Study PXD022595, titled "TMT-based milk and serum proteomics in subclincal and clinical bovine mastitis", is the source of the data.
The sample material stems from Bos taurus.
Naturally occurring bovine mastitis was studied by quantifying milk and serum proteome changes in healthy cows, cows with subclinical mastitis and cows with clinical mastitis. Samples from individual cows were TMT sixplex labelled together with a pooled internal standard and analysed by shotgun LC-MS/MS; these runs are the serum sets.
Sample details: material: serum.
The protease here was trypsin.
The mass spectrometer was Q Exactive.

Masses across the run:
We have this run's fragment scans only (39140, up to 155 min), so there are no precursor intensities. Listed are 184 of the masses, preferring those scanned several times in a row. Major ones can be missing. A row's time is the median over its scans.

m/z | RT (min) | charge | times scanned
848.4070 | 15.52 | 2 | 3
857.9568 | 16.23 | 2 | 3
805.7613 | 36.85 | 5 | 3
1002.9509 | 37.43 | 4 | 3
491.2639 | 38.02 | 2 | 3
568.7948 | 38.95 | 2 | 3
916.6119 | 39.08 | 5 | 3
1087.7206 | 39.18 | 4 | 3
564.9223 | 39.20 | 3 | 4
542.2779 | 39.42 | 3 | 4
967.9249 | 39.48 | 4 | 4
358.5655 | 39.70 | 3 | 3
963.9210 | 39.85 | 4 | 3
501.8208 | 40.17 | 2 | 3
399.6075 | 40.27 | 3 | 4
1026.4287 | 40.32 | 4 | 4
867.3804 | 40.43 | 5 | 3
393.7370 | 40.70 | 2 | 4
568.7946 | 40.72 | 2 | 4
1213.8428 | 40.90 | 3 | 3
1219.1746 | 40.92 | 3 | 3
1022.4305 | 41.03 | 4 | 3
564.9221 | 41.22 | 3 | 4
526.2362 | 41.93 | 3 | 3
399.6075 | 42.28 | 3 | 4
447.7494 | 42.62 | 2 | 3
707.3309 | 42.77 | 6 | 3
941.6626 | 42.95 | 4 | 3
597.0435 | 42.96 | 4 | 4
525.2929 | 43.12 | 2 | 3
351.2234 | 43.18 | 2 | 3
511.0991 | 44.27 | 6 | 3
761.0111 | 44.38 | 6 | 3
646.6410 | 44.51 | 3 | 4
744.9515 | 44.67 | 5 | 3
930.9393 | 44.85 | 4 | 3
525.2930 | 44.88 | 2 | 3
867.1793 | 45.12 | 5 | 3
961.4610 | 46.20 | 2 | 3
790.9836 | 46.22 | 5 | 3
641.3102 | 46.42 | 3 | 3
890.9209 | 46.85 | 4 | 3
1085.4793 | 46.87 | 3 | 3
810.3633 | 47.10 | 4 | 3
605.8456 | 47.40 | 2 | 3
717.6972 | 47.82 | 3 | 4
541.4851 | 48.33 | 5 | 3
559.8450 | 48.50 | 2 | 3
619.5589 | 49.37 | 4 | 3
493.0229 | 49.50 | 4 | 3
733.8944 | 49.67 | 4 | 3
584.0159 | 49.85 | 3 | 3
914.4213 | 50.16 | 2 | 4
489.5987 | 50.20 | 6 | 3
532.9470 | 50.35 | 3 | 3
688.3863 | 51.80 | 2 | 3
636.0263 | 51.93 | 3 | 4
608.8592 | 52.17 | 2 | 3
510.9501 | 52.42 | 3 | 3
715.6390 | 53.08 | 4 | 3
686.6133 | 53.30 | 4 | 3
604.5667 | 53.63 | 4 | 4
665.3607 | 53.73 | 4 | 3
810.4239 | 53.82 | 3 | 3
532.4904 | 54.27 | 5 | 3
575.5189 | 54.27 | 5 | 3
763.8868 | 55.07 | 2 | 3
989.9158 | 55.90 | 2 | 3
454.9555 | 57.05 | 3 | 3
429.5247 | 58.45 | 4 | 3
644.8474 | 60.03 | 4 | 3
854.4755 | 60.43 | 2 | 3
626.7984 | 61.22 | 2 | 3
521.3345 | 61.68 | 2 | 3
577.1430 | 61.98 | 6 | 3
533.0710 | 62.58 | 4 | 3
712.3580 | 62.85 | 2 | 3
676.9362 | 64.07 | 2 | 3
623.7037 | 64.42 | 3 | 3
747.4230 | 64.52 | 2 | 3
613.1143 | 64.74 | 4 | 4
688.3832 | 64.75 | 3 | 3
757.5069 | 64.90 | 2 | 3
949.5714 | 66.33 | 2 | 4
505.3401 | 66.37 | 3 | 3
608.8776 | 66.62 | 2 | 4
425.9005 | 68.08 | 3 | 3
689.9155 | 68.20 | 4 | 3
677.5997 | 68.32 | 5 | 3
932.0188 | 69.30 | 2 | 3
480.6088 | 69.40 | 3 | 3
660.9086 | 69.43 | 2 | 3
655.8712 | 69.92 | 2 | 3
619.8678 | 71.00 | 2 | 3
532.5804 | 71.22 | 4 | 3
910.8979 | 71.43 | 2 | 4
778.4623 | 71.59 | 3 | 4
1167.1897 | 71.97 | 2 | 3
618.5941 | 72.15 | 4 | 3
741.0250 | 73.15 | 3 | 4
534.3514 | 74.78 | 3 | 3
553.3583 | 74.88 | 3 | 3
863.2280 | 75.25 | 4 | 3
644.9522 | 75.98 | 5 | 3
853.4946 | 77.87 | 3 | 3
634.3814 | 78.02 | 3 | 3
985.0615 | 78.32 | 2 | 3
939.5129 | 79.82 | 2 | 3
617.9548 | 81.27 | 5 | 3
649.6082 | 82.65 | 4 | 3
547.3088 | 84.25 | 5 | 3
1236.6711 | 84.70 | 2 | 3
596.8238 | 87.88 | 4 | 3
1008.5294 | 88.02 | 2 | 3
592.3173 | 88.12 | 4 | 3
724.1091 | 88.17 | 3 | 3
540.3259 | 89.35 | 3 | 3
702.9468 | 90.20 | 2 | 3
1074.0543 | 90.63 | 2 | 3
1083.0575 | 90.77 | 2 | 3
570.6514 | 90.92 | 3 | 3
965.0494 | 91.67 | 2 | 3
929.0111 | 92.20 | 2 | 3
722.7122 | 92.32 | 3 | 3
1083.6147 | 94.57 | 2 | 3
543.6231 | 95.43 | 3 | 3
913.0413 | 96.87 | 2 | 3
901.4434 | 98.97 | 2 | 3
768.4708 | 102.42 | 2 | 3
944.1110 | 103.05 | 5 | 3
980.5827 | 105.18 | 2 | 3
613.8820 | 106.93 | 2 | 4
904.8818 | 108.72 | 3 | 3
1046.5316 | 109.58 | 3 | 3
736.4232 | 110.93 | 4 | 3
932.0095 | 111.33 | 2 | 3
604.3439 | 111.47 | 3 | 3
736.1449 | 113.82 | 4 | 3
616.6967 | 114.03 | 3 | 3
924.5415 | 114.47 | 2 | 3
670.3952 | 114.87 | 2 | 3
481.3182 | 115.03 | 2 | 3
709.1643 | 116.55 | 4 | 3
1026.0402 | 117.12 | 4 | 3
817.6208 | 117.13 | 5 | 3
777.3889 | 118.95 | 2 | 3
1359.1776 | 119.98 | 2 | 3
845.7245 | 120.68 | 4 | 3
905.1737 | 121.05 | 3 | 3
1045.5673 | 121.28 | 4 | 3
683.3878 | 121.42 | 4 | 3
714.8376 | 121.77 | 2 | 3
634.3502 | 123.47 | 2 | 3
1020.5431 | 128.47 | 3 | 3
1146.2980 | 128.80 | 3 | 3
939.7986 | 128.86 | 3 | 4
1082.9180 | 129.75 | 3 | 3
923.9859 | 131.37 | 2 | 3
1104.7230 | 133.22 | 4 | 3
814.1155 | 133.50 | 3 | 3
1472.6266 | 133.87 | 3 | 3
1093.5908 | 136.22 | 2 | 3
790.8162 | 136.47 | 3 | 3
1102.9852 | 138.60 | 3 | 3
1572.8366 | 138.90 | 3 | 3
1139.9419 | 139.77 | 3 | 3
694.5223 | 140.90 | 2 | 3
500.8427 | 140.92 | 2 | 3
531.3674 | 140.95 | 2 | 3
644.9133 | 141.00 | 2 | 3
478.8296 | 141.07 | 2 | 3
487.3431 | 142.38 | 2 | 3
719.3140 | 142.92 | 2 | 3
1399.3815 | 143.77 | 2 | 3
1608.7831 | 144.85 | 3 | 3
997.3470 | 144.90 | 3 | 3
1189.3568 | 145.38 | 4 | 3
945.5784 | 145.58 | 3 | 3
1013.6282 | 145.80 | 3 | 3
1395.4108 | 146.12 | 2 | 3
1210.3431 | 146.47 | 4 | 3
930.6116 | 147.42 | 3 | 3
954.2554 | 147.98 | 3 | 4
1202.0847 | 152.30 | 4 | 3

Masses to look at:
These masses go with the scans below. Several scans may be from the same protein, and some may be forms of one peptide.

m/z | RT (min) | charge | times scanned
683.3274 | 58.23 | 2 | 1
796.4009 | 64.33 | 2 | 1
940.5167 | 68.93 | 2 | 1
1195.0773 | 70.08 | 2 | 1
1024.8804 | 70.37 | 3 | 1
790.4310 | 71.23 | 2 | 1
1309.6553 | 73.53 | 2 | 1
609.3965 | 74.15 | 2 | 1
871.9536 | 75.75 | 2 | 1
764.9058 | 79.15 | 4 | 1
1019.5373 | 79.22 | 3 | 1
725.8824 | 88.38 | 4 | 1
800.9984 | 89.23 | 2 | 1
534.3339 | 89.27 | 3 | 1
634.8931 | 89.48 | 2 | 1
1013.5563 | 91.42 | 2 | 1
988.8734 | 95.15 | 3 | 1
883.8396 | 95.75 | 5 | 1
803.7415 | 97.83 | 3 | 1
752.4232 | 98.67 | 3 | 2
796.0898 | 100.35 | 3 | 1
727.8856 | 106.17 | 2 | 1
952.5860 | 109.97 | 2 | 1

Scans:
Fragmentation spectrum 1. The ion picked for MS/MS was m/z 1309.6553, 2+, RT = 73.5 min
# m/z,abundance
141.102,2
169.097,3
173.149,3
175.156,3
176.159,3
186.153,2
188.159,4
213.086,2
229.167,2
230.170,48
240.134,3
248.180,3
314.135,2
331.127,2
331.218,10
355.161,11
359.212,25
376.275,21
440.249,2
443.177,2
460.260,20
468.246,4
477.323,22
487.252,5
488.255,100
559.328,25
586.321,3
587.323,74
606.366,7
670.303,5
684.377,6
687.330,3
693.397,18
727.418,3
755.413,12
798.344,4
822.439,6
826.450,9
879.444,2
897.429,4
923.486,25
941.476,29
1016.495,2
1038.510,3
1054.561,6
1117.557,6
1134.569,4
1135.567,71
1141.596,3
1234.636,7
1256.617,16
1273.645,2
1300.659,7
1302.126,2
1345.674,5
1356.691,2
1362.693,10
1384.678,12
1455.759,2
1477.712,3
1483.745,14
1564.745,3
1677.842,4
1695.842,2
Proposed sequence: [TMT6plex]-EEVPAADLSDQVPDTESETK[TMT6plex], probability 99%
Protein: Complement C3 (C3, Q2UVX4)
Annotated peaks: {"b2": 488.26, "b3": 587.32, "y8": 1135.57, "whole tag": 230.17, "b7": 941.48, "a3": 559.33, "b1": 359.21, "y6": 923.49, "y2": 477.32, "y1": 376.28, "a2": 460.26, "y4": 693.40, "b10": 1256.62, "b12": 1483.75, "b11": 1384.68, "b5": 755.41, "internal PAAD": 355.16, "a1": 331.22, "y10": 1362.69, "b6": 826.45, "y9": 1234.64, "precursor-H2O++": 1300.66, "y3": 606.37, "b8": 1054.56, "b4": 684.38, "y8-H2O": 1117.56, "y5": 822.44, "y10-NH3": 1345.67, "y13": 1677.84, "internal PAADL": 468.25, "internal PA": 169.10, "y12": 1564.75, "b9": 1141.60, "y7": 1038.51, "internal PAA": 240.13, "y11": 1477.71, "a5": 727.42, "y17++": 1016.50, "a12": 1455.76, "internal PDTE": 443.18, "internal PA-CO": 141.10, "a11": 1356.69, "internal PD": 213.09, "internal PDT": 314.14}

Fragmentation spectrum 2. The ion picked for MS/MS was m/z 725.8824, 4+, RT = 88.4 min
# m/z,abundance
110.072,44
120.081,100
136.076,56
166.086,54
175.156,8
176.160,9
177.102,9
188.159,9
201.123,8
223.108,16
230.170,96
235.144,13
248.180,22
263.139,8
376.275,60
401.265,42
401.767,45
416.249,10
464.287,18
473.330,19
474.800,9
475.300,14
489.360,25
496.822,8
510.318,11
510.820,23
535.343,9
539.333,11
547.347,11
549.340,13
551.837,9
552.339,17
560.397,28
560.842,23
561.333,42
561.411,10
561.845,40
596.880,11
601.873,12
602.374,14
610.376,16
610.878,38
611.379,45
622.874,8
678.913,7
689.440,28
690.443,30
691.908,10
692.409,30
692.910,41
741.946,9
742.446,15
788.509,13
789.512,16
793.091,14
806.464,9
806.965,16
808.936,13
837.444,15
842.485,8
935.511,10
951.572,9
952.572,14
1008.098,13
Proposed sequence: [TMT6plex]-QK[TMT6plex]PDGIFQEDGPVIHQEMIGGF, probability 90%
Protein: Complement C3 (C3, Q2UVX4)
Annotated peaks: {"immonium F": 120.08, "whole tag": 230.17, "y1": 166.09, "immonium H": 110.07, "b4++": 464.29, "y2": 223.11, "b11++": 837.44, "b17+++": 793.09, "b10++": 808.94, "b6++": 549.34, "b13++": 935.51, "b7++": 622.87}

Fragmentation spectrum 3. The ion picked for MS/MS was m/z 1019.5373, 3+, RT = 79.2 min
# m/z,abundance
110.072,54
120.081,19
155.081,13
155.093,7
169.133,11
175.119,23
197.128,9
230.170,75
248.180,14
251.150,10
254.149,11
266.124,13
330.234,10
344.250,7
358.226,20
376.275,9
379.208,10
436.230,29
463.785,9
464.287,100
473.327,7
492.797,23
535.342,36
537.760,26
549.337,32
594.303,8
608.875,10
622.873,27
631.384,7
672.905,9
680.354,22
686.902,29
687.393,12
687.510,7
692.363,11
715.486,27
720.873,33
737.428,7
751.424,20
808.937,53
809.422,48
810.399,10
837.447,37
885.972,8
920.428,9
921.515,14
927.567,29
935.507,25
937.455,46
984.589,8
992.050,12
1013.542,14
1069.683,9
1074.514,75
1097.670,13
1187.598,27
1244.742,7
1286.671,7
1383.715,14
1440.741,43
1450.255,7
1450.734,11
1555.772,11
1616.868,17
Against scan 2, this peptide measures about 156.09 Da heavier. The peaks in common include scan 2's b4++, b6++, b7++, b10++, b11++ and b13++.
Proposed sequence: [TMT6plex]-QK[TMT6plex]PDGIFQEDGPVIHQEMIGGFR, probability 99%
Protein: Complement C3 (C3, Q2UVX4)
Annotated peaks: {"b4++": 464.29, "y9": 1074.51, "whole tag": 230.17, "immonium H": 110.07, "b10++": 808.94, "y8": 937.46, "y13": 1440.74, "b11++": 837.45, "y13++": 720.87, "b6++": 549.34, "b8++": 686.90, "y4": 436.23, "b4": 927.57, "b2": 715.49, "y10": 1187.60, "b7++": 622.87, "y9++": 537.76, "b13++": 935.51, "b5++": 492.80, "y1": 175.12, "y6": 680.35, "b9++": 751.42, "b1": 358.23, "immonium F": 120.08, "b10": 1616.87, "precursor-H2O+++": 1013.54, "y12": 1383.72, "internal GP": 155.08, "internal HQ": 266.12, "b6": 1097.67, "b14++": 992.05, "internal GPV": 254.15, "y14": 1555.77, "y12++": 692.36, "internal PV-CO": 169.13, "y3": 379.21, "internal IH": 251.15, "a1": 330.23, "a6": 1069.68, "internal PV": 197.13, "y8-NH3": 920.43, "y10++": 594.30, "b5": 984.59, "b12++": 885.97, "y11": 1286.67, "b7": 1244.74}

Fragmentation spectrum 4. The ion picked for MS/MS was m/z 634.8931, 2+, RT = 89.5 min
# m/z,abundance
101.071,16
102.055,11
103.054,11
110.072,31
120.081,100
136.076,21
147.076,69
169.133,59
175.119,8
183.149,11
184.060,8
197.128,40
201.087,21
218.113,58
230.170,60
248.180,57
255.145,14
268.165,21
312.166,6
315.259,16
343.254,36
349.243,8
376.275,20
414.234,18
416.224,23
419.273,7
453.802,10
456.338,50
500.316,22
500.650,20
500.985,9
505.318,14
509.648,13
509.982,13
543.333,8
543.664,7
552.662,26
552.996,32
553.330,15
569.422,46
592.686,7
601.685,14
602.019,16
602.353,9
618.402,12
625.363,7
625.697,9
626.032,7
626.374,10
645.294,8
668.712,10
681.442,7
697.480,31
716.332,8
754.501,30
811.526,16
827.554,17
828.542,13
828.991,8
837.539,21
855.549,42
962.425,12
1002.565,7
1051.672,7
Proposed sequence: [TMT6plex]-ILLQGTPVAQ, probability 99%
Protein: Complement C3 (C3, Q2UVX4)
Annotated peaks: {"y1": 147.08, "whole tag": 230.17, "y2": 218.11, "b2": 456.34, "b3": 569.42, "b6": 855.55, "b1": 343.25, "b4": 697.48, "b5": 754.50, "y2-NH3": 201.09, "b6-H2O": 837.54, "internal PVA": 268.17, "y4": 414.23, "a6": 827.55, "a1": 315.26, "immonium Q": 101.07, "precursor-NH3++": 626.37, "b8": 1051.67}

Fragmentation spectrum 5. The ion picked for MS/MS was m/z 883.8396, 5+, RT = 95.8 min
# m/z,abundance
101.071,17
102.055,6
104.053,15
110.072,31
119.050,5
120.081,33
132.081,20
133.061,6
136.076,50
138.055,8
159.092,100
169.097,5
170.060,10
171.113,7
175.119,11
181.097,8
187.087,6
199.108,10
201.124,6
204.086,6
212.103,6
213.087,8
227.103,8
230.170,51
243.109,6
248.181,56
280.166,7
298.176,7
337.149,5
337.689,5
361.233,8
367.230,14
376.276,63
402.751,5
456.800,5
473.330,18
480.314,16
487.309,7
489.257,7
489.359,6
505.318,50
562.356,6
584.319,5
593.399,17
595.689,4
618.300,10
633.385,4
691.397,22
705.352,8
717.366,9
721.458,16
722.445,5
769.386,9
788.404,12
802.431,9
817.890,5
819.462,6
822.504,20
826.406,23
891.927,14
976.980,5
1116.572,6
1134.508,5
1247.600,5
Proposed sequence: [TMT6plex]-HLIQTPSGC[Carbamidomethyl]GEQNMIGMTPTVIAVHYLDSTDQWEK[TMT6plex], probability 90%
Protein: Complement C3 (C3, Q2UVX4)
Annotated peaks: {"immonium W": 159.09, "y1": 376.28, "whole tag": 230.17, "y2": 505.32, "immonium Y": 136.08, "immonium H": 110.07, "b13++": 826.41, "y3": 691.40, "b5": 822.50, "immonium Q": 101.07, "b3": 593.40, "b2": 480.31, "b4": 721.46, "immonium M": 104.05, "b1": 367.23, "b14++": 891.93, "internal TP": 199.11, "b12++": 769.39, "y4-NH3": 802.43, "b11++": 705.35, "internal TP-H2O": 181.10, "b4++": 361.23, "internal PTV-H2O": 280.17, "internal IG": 171.11, "internal PTV": 298.18, "y2-H2O": 487.31, "internal QN": 243.11, "internal TV": 201.12, "immonium E": 102.06, "y4": 819.46, "b5-H2O++": 402.75, "y3-NH3++": 337.69, "b16++": 976.98, "b13-NH3++": 817.89}

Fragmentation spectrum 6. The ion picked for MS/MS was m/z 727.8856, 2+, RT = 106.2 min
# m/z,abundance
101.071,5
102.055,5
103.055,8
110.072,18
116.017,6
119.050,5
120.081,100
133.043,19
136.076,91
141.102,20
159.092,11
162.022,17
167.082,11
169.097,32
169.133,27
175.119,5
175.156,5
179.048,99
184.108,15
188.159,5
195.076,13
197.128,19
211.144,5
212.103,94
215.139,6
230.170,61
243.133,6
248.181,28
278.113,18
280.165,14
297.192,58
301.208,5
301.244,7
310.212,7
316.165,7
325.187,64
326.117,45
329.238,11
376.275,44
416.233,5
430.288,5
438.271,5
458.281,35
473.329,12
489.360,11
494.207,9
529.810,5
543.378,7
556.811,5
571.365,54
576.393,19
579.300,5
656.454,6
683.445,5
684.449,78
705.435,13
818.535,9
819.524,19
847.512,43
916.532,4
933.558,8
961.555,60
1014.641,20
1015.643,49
Proposed sequence: [TMT6plex]-VELLYNPAFC[Carbamidomethyl], probability 90%
Protein: Complement C3 (C3, Q2UVX4)
Annotated peaks: {"immonium F": 120.08, "y1": 179.05, "internal NP": 212.10, "immonium Y": 136.08, "b4": 684.45, "whole tag": 230.17, "b6": 961.56, "b3": 571.37, "y2": 326.12, "b5": 847.51, "b2": 458.28, "internal PA": 169.10, "internal PA-CO": 141.10, "immonium C(cam)": 133.04, "internal YN": 278.11, "internal NP-CO": 184.11, "b1": 329.24, "y4": 494.21, "a6": 933.56, "a1": 301.24, "internal PAF": 316.17, "a4": 656.45, "internal EL": 243.13, "internal EL-CO": 215.14, "immonium E": 102.06, "a2": 430.29}

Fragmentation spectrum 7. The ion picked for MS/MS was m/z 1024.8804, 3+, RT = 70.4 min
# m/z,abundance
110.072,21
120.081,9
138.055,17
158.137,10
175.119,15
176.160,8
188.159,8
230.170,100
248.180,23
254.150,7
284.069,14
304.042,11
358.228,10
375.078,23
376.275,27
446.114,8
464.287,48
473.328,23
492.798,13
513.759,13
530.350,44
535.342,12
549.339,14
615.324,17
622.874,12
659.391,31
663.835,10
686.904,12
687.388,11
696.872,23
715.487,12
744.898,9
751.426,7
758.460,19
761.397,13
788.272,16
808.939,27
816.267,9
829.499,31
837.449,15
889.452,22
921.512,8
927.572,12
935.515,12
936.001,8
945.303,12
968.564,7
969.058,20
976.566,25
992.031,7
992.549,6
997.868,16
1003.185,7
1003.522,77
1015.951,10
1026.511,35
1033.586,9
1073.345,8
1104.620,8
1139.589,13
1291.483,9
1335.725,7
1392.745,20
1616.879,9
Relative to scan 3, this peptide measures about 16.03 Da heavier. Recurring here: scan 3's b7++, b8++, b9++, b10, b10++, b11++, b13++ and y1.
Proposed sequence: [TMT6plex]-QK[TMT6plex]PDGIFQEDGPVIHQEM[Oxidation]IGGFR, probability 90%
Protein: Complement C3 (C3, Q2UVX4)
Annotated peaks: {"whole tag": 230.17, "b4++": 464.29, "y9-CH4SO": 1026.51, "b10++": 808.94, "y8-CH4SO": 889.45, "immonium H": 110.07, "y13-CH4SO": 1392.75, "y1": 175.12, "b11++": 837.45, "b6++": 549.34, "b5++": 492.80, "y7-CH4SO": 761.40, "b4": 927.57, "b7++": 622.87, "b8++": 686.90, "b2": 715.49, "b13++": 935.52, "b1": 358.23, "immonium F": 120.08, "b10": 1616.88, "b9++": 751.43, "y12-CH4SO": 1335.73, "internal GPV": 254.15}

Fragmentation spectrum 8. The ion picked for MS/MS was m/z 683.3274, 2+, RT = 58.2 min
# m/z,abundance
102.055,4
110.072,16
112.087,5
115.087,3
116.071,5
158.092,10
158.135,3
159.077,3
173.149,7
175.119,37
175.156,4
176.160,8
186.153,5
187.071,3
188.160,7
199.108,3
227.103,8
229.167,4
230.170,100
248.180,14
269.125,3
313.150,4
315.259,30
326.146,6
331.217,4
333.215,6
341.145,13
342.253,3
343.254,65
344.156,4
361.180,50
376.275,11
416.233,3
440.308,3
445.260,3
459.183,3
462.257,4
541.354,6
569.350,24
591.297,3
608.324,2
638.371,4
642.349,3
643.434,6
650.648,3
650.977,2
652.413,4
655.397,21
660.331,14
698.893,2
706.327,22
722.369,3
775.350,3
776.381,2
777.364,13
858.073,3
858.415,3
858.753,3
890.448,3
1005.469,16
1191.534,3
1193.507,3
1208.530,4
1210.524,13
Proposed sequence: [TMT6plex]-MTEDAIDGER, probability 98%
Protein: Complement C3 (C3, Q2UVX4)
Annotated peaks: {"whole tag": 230.17, "y3": 361.18, "y1": 175.12, "b4": 706.33, "b7": 1005.47, "y6": 660.33, "b5": 777.36, "y1-NH3": 158.09, "a1": 333.22, "immonium R-NH3": 112.09, "immonium E": 102.06, "y3-NH3": 344.16, "b2": 462.26, "b3": 591.30, "y4-NH3": 459.18, "y7": 775.35, "b6": 890.45, "b9": 1191.53}

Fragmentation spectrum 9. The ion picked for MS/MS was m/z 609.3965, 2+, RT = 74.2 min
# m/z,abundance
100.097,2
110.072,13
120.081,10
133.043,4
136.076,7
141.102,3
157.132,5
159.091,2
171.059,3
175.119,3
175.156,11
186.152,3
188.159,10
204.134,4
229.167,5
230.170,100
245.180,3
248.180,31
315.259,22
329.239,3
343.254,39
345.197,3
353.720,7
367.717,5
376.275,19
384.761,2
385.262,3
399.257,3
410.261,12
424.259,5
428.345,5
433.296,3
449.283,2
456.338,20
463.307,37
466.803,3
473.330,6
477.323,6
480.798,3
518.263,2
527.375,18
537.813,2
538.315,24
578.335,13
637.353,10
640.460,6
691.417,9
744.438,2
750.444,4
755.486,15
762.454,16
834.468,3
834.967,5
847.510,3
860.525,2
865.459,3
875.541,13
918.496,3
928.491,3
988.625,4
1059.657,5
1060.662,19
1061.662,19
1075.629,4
Proposed sequence: [TMT6plex]-LIAIDSK[TMT6plex], probability 99%
Protein: Complement C3 (C3, Q2UVX4) (or a close relative)
Annotated peaks: {"whole tag": 230.17, "b1": 343.25, "y2": 463.31, "a1": 315.26, "b2": 456.34, "y1": 376.28, "b3": 527.38, "y5": 762.45, "b5": 755.49, "y6": 875.54, "y3": 578.34, "y4": 691.42, "b4": 640.46, "a2": 428.35, "y5-H2O": 744.44}

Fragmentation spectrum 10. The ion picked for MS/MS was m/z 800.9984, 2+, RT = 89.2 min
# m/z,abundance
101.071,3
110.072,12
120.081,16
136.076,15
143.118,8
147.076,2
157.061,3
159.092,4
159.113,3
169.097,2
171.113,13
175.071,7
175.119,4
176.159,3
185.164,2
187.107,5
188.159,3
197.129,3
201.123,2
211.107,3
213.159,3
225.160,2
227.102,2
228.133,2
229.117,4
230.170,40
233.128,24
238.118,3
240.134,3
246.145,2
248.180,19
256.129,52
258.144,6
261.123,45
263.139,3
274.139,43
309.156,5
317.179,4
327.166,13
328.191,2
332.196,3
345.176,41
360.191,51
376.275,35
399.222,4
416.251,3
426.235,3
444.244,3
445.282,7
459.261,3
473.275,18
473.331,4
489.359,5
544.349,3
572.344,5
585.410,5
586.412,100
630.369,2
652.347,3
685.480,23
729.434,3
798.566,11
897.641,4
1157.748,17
Proposed sequence: SSVAVPYVIVPLK[TMT6plex], probability 99%
Protein: Complement C3 (C3, Q2UVX4)
Annotated peaks: {"y3": 586.41, "b3-H2O": 256.13, "internal VPY": 360.19, "internal PY": 261.12, "b3": 274.14, "b4": 345.18, "whole tag": 230.17, "y1": 376.28, "internal PY-CO": 233.13, "y4": 685.48, "internal PYVI": 473.28, "y8": 1157.75, "immonium Y": 136.08, "b4-H2O": 327.17, "internal VA": 171.11, "y5": 798.57, "internal VA-CO": 143.12, "b2": 175.07, "internal SVA": 258.14, "y2": 489.36, "internal SV": 187.11, "internal PYVIV": 572.34, "a4": 317.18, "y6": 897.64, "b5-H2O": 426.24, "internal SV-CO": 159.11, "internal VI": 213.16, "a5": 416.25, "internal VPYV": 459.26, "internal SVA-H2O": 240.13, "b2-H2O": 157.06, "internal YV": 263.14, "b5": 444.24, "internal VP": 197.13, "internal SV-H2O": 169.10, "a3": 246.15, "a2": 147.08, "internal VI-CO": 185.16}

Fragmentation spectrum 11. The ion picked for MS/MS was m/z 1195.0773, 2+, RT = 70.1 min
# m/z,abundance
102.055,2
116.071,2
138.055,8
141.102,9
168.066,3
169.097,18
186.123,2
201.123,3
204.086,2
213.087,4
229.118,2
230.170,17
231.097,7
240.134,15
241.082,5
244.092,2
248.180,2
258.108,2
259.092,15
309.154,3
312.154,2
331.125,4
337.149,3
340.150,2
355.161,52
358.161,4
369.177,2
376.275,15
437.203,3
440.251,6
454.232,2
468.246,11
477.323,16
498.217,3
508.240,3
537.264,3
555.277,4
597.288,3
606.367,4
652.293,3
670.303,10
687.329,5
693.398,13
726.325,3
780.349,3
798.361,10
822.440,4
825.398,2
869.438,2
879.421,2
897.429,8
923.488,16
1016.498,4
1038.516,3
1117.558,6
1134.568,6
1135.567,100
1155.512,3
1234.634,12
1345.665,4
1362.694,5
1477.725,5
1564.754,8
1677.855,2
Relative to scan 1, this peptide measures about 229.16 Da lighter. Recurring here: scan 1's y6, y7, y8, y9, y10, y11, y12 and y17++. Shifted by that mass: scan 1's b2 to 259.09, b3 to 358.16, b6 to 597.29, b8 to 825.40, b11 to 1155.51.
Proposed sequence: EEVPAADLSDQVPDTESETK[TMT6plex], probability 99%
Protein: Complement C3 (C3, Q2UVX4)
Annotated peaks: {"y8": 1135.57, "internal PAAD": 355.16, "internal PA": 169.10, "whole tag": 230.17, "y2": 477.32, "y6": 923.49, "y1": 376.28, "b2": 259.09, "internal PAA": 240.13, "y4": 693.40, "y9": 1234.63, "internal PAADL": 468.25, "internal PA-CO": 141.10, "y12": 1564.75, "a2": 231.10, "y8-H2O": 1117.56, "y11": 1477.73, "b2-H2O": 241.08, "y10": 1362.69, "y3": 606.37, "internal PAADLS": 555.28, "y5": 822.44, "y17++": 1016.50, "b3": 358.16, "internal SDQ": 331.13, "internal PD": 213.09, "y10-NH3": 1345.67, "b4-H2O": 437.20, "b6": 597.29, "y7": 1038.52, "b5-H2O": 508.24, "internal LS": 201.12, "b11": 1155.51, "b8": 825.40, "b3-H2O": 340.15, "internal DQ": 244.09, "internal EV": 229.12, "a1": 102.06, "internal AAD": 258.11, "internal VPD": 312.15}

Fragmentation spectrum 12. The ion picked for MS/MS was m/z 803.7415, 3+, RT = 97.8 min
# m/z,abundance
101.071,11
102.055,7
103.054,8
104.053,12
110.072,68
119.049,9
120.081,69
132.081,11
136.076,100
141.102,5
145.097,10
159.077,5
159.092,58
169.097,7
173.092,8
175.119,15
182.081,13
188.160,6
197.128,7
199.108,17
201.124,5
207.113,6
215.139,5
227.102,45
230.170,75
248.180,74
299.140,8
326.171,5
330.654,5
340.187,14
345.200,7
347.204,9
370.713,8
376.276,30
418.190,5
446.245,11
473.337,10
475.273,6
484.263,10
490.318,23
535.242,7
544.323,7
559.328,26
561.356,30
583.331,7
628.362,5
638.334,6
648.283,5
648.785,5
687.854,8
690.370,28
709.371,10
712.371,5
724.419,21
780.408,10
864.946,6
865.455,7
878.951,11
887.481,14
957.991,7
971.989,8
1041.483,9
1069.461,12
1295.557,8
Proposed sequence: [TMT6plex]-SSAYAAFQYRPPSTWLTAY, probability 70%; other, probability 30%
Protein: Complement C3 (C3, Q2UVX4), if the peptide is right
Annotated peaks: {"immonium Y": 136.08, "whole tag": 230.17, "immonium F": 120.08, "immonium W": 159.09, "y1": 182.08, "b14++": 878.95, "immonium Q": 101.07, "b5": 709.37, "b6": 780.41, "b15++": 971.99, "b10++": 687.85, "b4": 638.33, "b3": 475.27}

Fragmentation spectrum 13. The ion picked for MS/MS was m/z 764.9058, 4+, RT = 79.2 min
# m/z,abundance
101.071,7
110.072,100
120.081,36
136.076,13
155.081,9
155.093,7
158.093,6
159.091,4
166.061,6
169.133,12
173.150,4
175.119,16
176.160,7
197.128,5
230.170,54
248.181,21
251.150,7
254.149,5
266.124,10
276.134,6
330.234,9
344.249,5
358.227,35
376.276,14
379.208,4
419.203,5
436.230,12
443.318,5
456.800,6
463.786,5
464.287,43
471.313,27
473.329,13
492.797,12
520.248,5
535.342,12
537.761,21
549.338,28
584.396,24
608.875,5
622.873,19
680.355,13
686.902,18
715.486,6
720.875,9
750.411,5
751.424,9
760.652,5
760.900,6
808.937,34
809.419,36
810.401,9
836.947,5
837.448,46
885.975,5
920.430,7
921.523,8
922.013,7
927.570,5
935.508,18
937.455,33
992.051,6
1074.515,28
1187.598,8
The same neutral mass as scan 3, in a different charge state and at about the same time. The peaks in common include that scan's y3, y4, y6, y8, y9, y9++, y10 and y13++.
Proposed sequence: [TMT6plex]-QK[TMT6plex]PDGIFQEDGPVIHQEMIGGFR, probability 99%
Protein: Complement C3 (C3, Q2UVX4)
Annotated peaks: {"immonium H": 110.07, "whole tag": 230.17, "b11++": 837.45, "b4++": 464.29, "immonium F": 120.08, "b1": 358.23, "b10++": 808.94, "y8": 937.46, "b6++": 549.34, "y9": 1074.52, "y9++": 537.76, "b7++": 622.87, "b13++": 935.51, "b8++": 686.90, "y1": 175.12, "y6": 680.36, "internal PV-CO": 169.13, "y4": 436.23, "b5++": 492.80, "internal HQ": 266.12, "a1": 330.23, "b9++": 751.42, "y13++": 720.88, "internal GP": 155.08, "y10": 1187.60, "immonium Q": 101.07, "y8-NH3": 920.43, "internal IH": 251.15, "precursor-NH3++++ iso1": 760.90, "b14++": 992.05, "internal FQ": 276.13, "y1-NH3": 158.09, "b2": 715.49, "internal GPV": 254.15, "b12++": 885.98, "internal PV": 197.13, "precursor-NH3++++": 760.65, "b4": 927.57, "y4-NH3": 419.20, "y3": 379.21}

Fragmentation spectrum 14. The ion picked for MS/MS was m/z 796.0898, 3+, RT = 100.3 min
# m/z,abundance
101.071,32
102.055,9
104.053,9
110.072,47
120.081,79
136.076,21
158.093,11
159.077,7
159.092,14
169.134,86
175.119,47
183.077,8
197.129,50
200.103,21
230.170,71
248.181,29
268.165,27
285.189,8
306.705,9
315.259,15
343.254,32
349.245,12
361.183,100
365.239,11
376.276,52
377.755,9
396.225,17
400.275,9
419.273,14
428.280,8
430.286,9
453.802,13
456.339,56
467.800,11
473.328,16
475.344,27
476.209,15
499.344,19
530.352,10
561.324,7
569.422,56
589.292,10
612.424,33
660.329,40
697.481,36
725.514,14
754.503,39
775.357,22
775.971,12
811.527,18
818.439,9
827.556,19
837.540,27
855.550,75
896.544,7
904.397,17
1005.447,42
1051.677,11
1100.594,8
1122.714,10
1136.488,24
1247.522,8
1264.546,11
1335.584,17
Relative to scan 8, this peptide measures about 1020.61 Da heavier. The peaks in common include scan 8's y1, y3, y6 and y7.
Proposed sequence: [TMT6plex]-ILLQGTPVAQMTEDAIDGER, probability 99%
Protein: Complement C3 (C3, Q2UVX4)
Annotated peaks: {"y3": 361.18, "internal PV-CO": 169.13, "b6": 855.55, "whole tag": 230.17, "b3": 569.42, "b2": 456.34, "internal PV": 197.13, "y1": 175.12, "y9": 1005.45, "y6": 660.33, "b5": 754.50, "b4": 697.48, "immonium Q": 101.07, "b1": 343.25, "internal PVA": 268.17, "b6-H2O": 837.54, "y10": 1136.49, "y7": 775.36, "internal AQ": 200.10, "a6": 827.56, "y12": 1335.58, "y8": 904.40, "internal PVAQ": 396.23, "y4": 476.21, "a1": 315.26, "y1-NH3": 158.09, "y11": 1264.55, "b8": 1051.68, "y5": 589.29, "b9": 1122.71, "immonium M": 104.05, "immonium E": 102.06, "y11-NH3": 1247.52, "internal GT": 159.08}

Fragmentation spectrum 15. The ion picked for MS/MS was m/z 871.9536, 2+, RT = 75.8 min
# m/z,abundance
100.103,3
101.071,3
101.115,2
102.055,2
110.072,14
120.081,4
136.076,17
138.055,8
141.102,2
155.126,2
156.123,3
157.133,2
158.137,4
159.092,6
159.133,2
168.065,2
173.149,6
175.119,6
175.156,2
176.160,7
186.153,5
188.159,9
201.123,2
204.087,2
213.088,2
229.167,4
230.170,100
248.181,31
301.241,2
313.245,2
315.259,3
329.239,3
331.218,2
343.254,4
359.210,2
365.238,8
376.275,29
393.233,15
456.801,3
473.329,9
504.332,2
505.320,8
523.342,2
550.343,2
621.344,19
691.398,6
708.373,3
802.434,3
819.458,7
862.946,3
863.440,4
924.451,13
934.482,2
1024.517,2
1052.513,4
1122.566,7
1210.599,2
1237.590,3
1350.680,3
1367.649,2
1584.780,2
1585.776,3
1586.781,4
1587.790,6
Relative to scan 5, this peptide measures about 2672.27 Da lighter. Recurring here: scan 5's y1, y2, y3 and y4.
Proposed sequence: [TMT6plex]-YLDSTDQWEK[TMT6plex], probability 99%
Protein: Complement C3 (C3, Q2UVX4)
Annotated peaks: {"whole tag": 230.17, "y1": 376.28, "b3": 621.34, "immonium Y": 136.08, "b1": 393.23, "b6": 924.45, "a1": 365.24, "y2": 505.32, "y4": 819.46, "y7": 1122.57, "immonium W": 159.09, "y3": 691.40, "b7": 1052.51, "precursor-NH3++": 863.44, "y4-NH3": 802.43, "y8": 1237.59, "precursor-H2O++": 862.95, "y9": 1350.68, "b4": 708.37, "immonium Q": 101.07, "y5": 934.48, "a7": 1024.52, "immonium E": 102.06}

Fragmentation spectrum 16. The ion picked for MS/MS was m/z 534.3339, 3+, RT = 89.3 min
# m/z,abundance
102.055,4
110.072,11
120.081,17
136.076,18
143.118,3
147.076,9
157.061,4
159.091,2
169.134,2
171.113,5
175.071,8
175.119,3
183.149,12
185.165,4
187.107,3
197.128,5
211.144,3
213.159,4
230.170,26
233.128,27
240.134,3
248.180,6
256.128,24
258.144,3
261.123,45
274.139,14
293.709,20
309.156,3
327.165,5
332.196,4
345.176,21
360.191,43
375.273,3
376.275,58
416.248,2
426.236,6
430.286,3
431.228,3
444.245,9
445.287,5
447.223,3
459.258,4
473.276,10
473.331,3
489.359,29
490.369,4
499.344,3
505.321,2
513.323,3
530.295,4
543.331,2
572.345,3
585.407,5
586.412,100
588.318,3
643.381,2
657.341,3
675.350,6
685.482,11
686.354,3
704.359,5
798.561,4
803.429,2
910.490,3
The same neutral mass as scan 10, at another charge and at about the same time. Shared peaks include scan 10's b3, b4, b5, y1, y2, y3, y4 and y5.
Proposed sequence: SSVAVPYVIVPLK[TMT6plex], probability 99%
Protein: Complement C3 (C3, Q2UVX4)
Annotated peaks: {"y3": 586.41, "y1": 376.28, "internal PY": 261.12, "internal VPY": 360.19, "y2": 489.36, "internal PY-CO": 233.13, "whole tag": 230.17, "b3-H2O": 256.13, "b4": 345.18, "y3++": 293.71, "immonium Y": 136.08, "b3": 274.14, "internal PL-CO": 183.15, "y4": 685.48, "internal PYVI": 473.28, "b5": 444.25, "a2": 147.08, "b2": 175.07, "b5-H2O": 426.24, "b4-H2O": 327.17, "b7": 704.36, "internal VA": 171.11, "internal VP": 197.13, "b2-H2O": 157.06, "internal VI": 213.16, "internal VPYV": 459.26, "internal VI-CO": 185.17, "y5": 798.56, "internal SVA": 258.14, "internal VA-CO": 143.12, "internal PYVIV": 572.35, "internal SV": 187.11, "internal PL": 211.14, "b7-H2O": 686.35, "internal SVA-H2O": 240.13, "internal AVPY": 431.23, "a5": 416.25, "b8": 803.43, "internal VP-CO": 169.13, "y12+++": 505.32}

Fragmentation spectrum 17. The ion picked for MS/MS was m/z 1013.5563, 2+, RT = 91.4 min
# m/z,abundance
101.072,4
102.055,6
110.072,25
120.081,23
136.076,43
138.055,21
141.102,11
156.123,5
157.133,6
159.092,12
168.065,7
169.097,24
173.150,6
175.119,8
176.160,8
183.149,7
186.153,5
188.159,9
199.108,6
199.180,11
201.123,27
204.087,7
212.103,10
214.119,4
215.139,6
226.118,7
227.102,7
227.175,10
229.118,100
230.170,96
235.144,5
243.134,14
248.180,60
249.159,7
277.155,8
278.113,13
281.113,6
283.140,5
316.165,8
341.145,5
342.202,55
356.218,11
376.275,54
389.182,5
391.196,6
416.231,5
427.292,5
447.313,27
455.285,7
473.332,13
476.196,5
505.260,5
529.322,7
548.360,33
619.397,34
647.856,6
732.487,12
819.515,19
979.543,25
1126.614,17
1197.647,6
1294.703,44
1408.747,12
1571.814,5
Proposed sequence: VELLYNPAFC[Carbamidomethyl]SLATAK[TMT6plex], probability 90%
Protein: Complement C3 (C3, Q2UVX4)
Annotated peaks: {"b2": 229.12, "whole tag": 230.17, "b3": 342.20, "y1": 376.28, "y10": 1294.70, "immonium Y": 136.08, "y4": 619.40, "y3": 548.36, "y2": 447.31, "a2": 201.12, "y7": 979.54, "internal PA": 169.10, "immonium F": 120.08, "y6": 819.52, "y8": 1126.61, "internal EL": 243.13, "internal YN": 278.11, "y11": 1408.75, "y5": 732.49, "internal ELL": 356.22, "internal LL-CO": 199.18, "internal PA-CO": 141.10, "internal LL": 227.18, "internal NP": 212.10, "internal LY": 277.16, "internal PAF": 316.17, "internal LY-CO": 249.16, "b4": 455.29, "internal EL-CO": 215.14, "y9": 1197.65, "y10++": 647.86, "internal LYN": 391.20, "immonium E": 102.06, "a4": 427.29, "internal NPA": 283.14, "y12": 1571.81, "internal PAFC[Carbamidomethyl]": 476.20}

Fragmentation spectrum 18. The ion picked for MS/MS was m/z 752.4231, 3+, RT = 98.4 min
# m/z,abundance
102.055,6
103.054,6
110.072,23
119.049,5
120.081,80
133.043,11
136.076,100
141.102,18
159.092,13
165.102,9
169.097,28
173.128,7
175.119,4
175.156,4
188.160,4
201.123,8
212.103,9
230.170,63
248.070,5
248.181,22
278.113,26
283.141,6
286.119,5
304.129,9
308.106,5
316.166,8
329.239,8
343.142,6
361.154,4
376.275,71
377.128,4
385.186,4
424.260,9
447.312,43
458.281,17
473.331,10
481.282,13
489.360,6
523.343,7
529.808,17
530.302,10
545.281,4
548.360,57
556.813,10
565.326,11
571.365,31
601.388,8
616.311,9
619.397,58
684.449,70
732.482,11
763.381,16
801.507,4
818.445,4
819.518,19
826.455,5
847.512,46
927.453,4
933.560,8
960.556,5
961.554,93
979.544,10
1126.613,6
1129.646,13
Compared with scan 17, this peptide measures about 229.15 Da heavier. The peaks in common include that scan's y1, y2, y3, y4, y5, y6, y7 and y8. Moved by the same mass: scan 17's b3 to 571.37, b4 to 684.45.
Proposed sequence: [TMT6plex]-VELLYNPAFC[Carbamidomethyl]SLATAK[TMT6plex], probability 99%
Protein: Complement C3 (C3, Q2UVX4)
Annotated peaks: {"immonium Y": 136.08, "b6": 961.55, "immonium F": 120.08, "y1": 376.28, "b4": 684.45, "whole tag": 230.17, "y4": 619.40, "y3": 548.36, "b5": 847.51, "y2": 447.31, "b3": 571.37, "internal PA": 169.10, "internal YN": 278.11, "y6": 819.52, "internal PA-CO": 141.10, "b2": 458.28, "b8": 1129.65, "y5": 732.48, "immonium C(cam)": 133.04, "y7": 979.54, "internal NP": 212.10, "internal PAF": 316.17, "y4-H2O": 601.39, "b1": 329.24, "internal SL": 201.12, "a6": 933.56, "internal SL-CO": 173.13, "y8": 1126.61, "internal C[Carbamidomethyl]SL-H2O": 343.14, "internal NPA": 283.14, "immonium E": 102.06, "internal C[Carbamidomethyl]S": 248.07, "internal FC[Carbamidomethyl]": 308.11, "y6-H2O": 801.51, "internal C[Carbamidomethyl]SL": 361.15}

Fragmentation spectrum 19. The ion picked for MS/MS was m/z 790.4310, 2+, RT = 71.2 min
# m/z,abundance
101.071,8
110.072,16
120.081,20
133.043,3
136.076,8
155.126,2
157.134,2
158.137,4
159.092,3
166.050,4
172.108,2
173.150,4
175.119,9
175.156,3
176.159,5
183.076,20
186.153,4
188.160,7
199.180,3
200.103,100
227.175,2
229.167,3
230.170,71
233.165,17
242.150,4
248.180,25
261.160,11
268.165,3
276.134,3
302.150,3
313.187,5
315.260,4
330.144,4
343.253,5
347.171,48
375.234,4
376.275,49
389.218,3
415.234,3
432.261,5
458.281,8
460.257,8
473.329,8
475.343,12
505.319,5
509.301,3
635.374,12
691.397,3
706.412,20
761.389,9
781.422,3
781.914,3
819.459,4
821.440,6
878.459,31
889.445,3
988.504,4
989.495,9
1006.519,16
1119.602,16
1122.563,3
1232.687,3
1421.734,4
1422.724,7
Relative to scan 15, the neutral mass is about 163.05 Da lighter. Recurring here: scan 15's y1, y2, y3, y4 and y7. Shifted by that mass: scan 15's b6 to 761.39 (b5 here).
Proposed sequence: [TMT6plex]-LDSTDQWEK[TMT6plex], probability 65%; other, probability 35%
Protein: Complement C3 (C3, Q2UVX4), if the peptide is right
Annotated peaks: {"whole tag": 230.17, "y1": 376.28, "b5": 761.39, "b2": 458.28, "immonium Q": 101.07, "y2": 505.32, "b1": 343.25, "y4": 819.46, "a1": 315.26, "y7": 1122.56, "y3": 691.40, "b6": 889.45, "precursor-NH3++": 781.91, "immonium W": 159.09, "precursor-H2O++": 781.42}

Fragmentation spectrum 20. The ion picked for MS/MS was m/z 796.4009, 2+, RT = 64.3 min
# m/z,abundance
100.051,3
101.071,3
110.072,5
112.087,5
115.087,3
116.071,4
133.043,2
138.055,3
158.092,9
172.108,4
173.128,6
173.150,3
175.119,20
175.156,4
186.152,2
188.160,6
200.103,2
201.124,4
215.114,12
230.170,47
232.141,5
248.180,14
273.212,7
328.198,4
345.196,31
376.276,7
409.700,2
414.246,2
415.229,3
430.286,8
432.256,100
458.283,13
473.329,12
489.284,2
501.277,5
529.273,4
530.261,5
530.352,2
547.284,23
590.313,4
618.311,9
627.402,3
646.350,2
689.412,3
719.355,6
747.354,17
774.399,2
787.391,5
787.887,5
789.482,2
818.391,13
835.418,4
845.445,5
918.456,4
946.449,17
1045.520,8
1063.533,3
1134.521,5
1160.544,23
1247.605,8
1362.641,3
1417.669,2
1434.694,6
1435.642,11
Proposed sequence: [TMT6plex]-DIC[Carbamidomethyl]EAQVN[Deamidated]SLGR, probability 99%
Protein: Complement C3 (C3, Q2UVX4)
Annotated peaks: {"y4": 432.26, "whole tag": 230.17, "b1": 345.20, "y5": 547.28, "b8": 1160.54, "y1": 175.12, "b6": 946.45, "b4": 747.35, "b5": 818.39, "b2": 458.28, "y2-NH3": 215.11, "y1-NH3": 158.09, "b3": 618.31, "y11": 1247.61, "a2": 430.29, "b7": 1045.52, "a4": 719.36, "internal SL-CO": 173.13, "immonium R-NH3": 112.09, "y10": 1134.52, "y8": 845.45, "precursor-NH3++": 787.89, "y5-NH3": 530.26, "y2": 232.14, "precursor-H2O++": 787.39, "y3-NH3": 328.20, "a6": 918.46, "y5-H2O": 529.27, "internal AQ-CO": 172.11, "internal SL": 201.12, "a3": 590.31, "y4-NH3": 415.23, "immonium Q": 101.07, "y6": 646.35, "y4-H2O": 414.25, "internal AQ": 200.10, "b11": 1417.67, "immonium C(cam)": 133.04}

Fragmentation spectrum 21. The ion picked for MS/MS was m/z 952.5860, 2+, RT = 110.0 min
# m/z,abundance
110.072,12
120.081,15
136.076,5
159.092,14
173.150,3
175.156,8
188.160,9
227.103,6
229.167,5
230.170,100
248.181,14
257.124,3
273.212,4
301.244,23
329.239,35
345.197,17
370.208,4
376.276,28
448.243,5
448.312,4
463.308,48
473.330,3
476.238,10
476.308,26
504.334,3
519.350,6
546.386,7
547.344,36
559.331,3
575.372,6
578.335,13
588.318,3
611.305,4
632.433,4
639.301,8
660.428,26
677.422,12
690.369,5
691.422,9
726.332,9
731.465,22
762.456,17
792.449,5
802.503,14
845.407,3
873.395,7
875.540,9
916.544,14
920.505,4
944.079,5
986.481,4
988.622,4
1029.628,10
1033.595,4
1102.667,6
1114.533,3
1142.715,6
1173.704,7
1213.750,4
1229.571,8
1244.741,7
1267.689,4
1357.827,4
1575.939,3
Compared with scan 9, this peptide measures about 686.38 Da heavier. Recurring here: scan 9's y1, y2, y3, y4, y5 and y6. Moved by the same mass: scan 9's b1 to 1029.63 (b8 here), b2 to 1142.72 (b9 here), b3 to 1213.75 (b10 here).
Proposed sequence: [TMT6plex]-VFALAANLIAIDSK[TMT6plex], probability 99%
Protein: Complement C3 (C3, Q2UVX4)
Annotated peaks: {"whole tag": 230.17, "y2": 463.31, "b3": 547.34, "b1": 329.24, "y1": 376.28, "b4": 660.43, "b2": 476.31, "a1": 301.24, "b5": 731.47, "y5": 762.46, "immonium F": 120.08, "b6": 802.50, "b7": 916.54, "y3": 578.34, "b8": 1029.63, "y6": 875.54, "y4": 691.42, "y9": 1173.70, "y10": 1244.74, "b9": 1142.72, "a3": 519.35, "y8": 1102.67, "precursor-NH3++": 944.08, "b10": 1213.75, "a4": 632.43, "internal LAAN": 370.21, "a2": 448.31, "y7": 988.62, "y11": 1357.83, "internal AAN": 257.12, "y13": 1575.94}
Further peaks fit a co-eluting peptide: [TMT6plex]-DMYSFLQDMGLK[TMT6plex] (2+, m/z 953.50): b2 476.24, b3 639.30, y4 677.42, b4 726.33, y5 792.45, b5 873.40, y6 920.51, b6 986.48, y7 1033.60, b8 1229.57, y9 1267.69

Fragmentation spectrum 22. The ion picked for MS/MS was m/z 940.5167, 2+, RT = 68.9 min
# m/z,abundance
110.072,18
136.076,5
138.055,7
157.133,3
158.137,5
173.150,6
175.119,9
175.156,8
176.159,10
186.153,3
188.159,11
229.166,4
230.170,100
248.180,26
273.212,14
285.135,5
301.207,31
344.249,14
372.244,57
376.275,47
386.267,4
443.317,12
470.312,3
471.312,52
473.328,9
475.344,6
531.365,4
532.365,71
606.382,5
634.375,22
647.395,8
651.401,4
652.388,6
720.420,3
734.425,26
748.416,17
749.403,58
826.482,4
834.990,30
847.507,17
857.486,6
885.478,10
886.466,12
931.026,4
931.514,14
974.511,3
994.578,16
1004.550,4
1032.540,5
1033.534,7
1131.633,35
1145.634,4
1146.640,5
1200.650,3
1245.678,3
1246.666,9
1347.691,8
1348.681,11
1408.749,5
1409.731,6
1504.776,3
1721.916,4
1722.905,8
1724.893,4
Proposed sequence: [TMT6plex]-AAVYN[Deamidated]HFISDGVK[TMT6plex], probability 95%
Protein: Complement C3 (C3, Q2UVX4)
Annotated peaks: {"whole tag": 230.17, "y3": 532.37, "b5": 749.40, "b2": 372.24, "b3": 471.31, "y1": 376.28, "y8": 1131.63, "b1": 301.21, "y5": 734.43, "b4": 634.38, "immonium H": 110.07, "y6": 847.51, "y7": 994.58, "precursor-H2O++": 931.51, "a2": 344.25, "a1": 273.21, "a3": 443.32, "b6": 886.47, "b10": 1348.68, "y9": 1246.67, "y4": 647.40, "b7": 1033.53, "y2": 475.34, "y10": 1409.73, "immonium Y": 136.08, "a4": 606.38, "internal HF": 285.14, "b12": 1504.78}

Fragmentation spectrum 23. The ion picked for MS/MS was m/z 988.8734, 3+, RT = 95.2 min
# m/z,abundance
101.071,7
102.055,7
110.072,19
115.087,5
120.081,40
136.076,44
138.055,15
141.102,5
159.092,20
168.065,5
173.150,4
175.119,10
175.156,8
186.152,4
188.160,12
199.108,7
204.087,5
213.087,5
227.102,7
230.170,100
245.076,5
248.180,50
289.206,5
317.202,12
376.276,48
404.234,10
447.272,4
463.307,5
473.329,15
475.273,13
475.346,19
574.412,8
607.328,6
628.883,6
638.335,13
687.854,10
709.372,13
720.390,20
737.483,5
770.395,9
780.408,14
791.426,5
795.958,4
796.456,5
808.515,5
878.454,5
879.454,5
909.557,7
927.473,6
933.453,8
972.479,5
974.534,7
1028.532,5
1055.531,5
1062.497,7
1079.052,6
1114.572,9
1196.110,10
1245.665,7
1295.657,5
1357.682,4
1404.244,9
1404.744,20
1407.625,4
Proposed sequence: [TMT6plex]-SSAYAAFQYRPPSTWLTAYVVK[TMT6plex], probability 99%
Protein: Complement C3 (C3, Q2UVX4)
Annotated peaks: {"whole tag": 230.17, "y1": 376.28, "immonium Y": 136.08, "immonium F": 120.08, "immonium W": 159.09, "y2": 475.35, "b6": 780.41, "b4": 638.34, "b5": 709.37, "b3": 475.27, "b1": 317.20, "b2": 404.23, "b10++": 687.85, "b19++": 1196.11, "b18++": 1114.57, "y3": 574.41, "immonium Q": 101.07, "y6": 909.56, "y19++": 1245.67, "b17++": 1079.05, "b7": 927.47, "b16++": 1028.53, "b8": 1055.53, "y5": 808.52, "y12++ iso1": 796.46, "y4": 737.48, "a1": 289.21, "b10-NH3": 1357.68, "y12++": 795.96, "a3": 447.27}

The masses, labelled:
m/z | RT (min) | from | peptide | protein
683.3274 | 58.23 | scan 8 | [TMT6plex]-MTEDAIDGER | C3
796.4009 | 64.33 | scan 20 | [TMT6plex]-DIC[Carbamidomethyl]EAQVN[Deamidated]SLGR | C3
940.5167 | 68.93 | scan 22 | [TMT6plex]-AAVYN[Deamidated]HFISDGVK[TMT6plex] | C3
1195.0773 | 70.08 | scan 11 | EEVPAADLSDQVPDTESETK[TMT6plex] | C3
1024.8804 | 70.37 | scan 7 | [TMT6plex]-QK[TMT6plex]PDGIFQEDGPVIHQEM[Oxidation]IGGFR | C3
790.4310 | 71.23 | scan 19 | [TMT6plex]-LDSTDQWEK[TMT6plex] (uncertain) | C3, if the peptide is right
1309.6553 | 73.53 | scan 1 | [TMT6plex]-EEVPAADLSDQVPDTESETK[TMT6plex] | C3
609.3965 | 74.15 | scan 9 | [TMT6plex]-LIAIDSK[TMT6plex] | C3 (or a close relative)
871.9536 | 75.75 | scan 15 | [TMT6plex]-YLDSTDQWEK[TMT6plex] | C3
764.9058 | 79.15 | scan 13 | [TMT6plex]-QK[TMT6plex]PDGIFQEDGPVIHQEMIGGFR | C3
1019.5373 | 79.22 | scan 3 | [TMT6plex]-QK[TMT6plex]PDGIFQEDGPVIHQEMIGGFR | C3
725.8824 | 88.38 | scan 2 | [TMT6plex]-QK[TMT6plex]PDGIFQEDGPVIHQEMIGGF | C3
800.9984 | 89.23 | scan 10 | SSVAVPYVIVPLK[TMT6plex] | C3
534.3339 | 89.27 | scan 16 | SSVAVPYVIVPLK[TMT6plex] | C3
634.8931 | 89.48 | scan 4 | [TMT6plex]-ILLQGTPVAQ | C3
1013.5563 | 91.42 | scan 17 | VELLYNPAFC[Carbamidomethyl]SLATAK[TMT6plex] | C3
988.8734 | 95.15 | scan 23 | [TMT6plex]-SSAYAAFQYRPPSTWLTAYVVK[TMT6plex] | C3
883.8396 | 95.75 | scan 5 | [TMT6plex]-HLIQTPSGC[Carbamidomethyl]GEQNMIGMTPTVIAVHYLDSTDQWEK[TMT6plex] | C3
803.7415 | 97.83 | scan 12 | [TMT6plex]-SSAYAAFQYRPPSTWLTAY (uncertain) | C3, if the peptide is right
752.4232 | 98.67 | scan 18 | [TMT6plex]-VELLYNPAFC[Carbamidomethyl]SLATAK[TMT6plex] | C3
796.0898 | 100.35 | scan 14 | [TMT6plex]-ILLQGTPVAQMTEDAIDGER | C3
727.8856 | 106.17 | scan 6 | [TMT6plex]-VELLYNPAFC[Carbamidomethyl] | C3
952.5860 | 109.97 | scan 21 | [TMT6plex]-VFALAANLIAIDSK[TMT6plex] | C3

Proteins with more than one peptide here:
- Scans 1, 2, 3, 4, 5, 6, 7, 8, 9, 10, 11, 13, 14, 15, 16, 17, 18, 20, 21, 22 and 23: 16 peptides of Complement C3 (C3, Q2UVX4). These scans cover residues 863-878, 891-903, 913-925, 959-998, 1001-1035, 1062-1097, 1111-1133 and 1155-1166 of its 1661 residues. 1 of the peptides could also come from a close relative. Scans 12 and 19 may belong here too.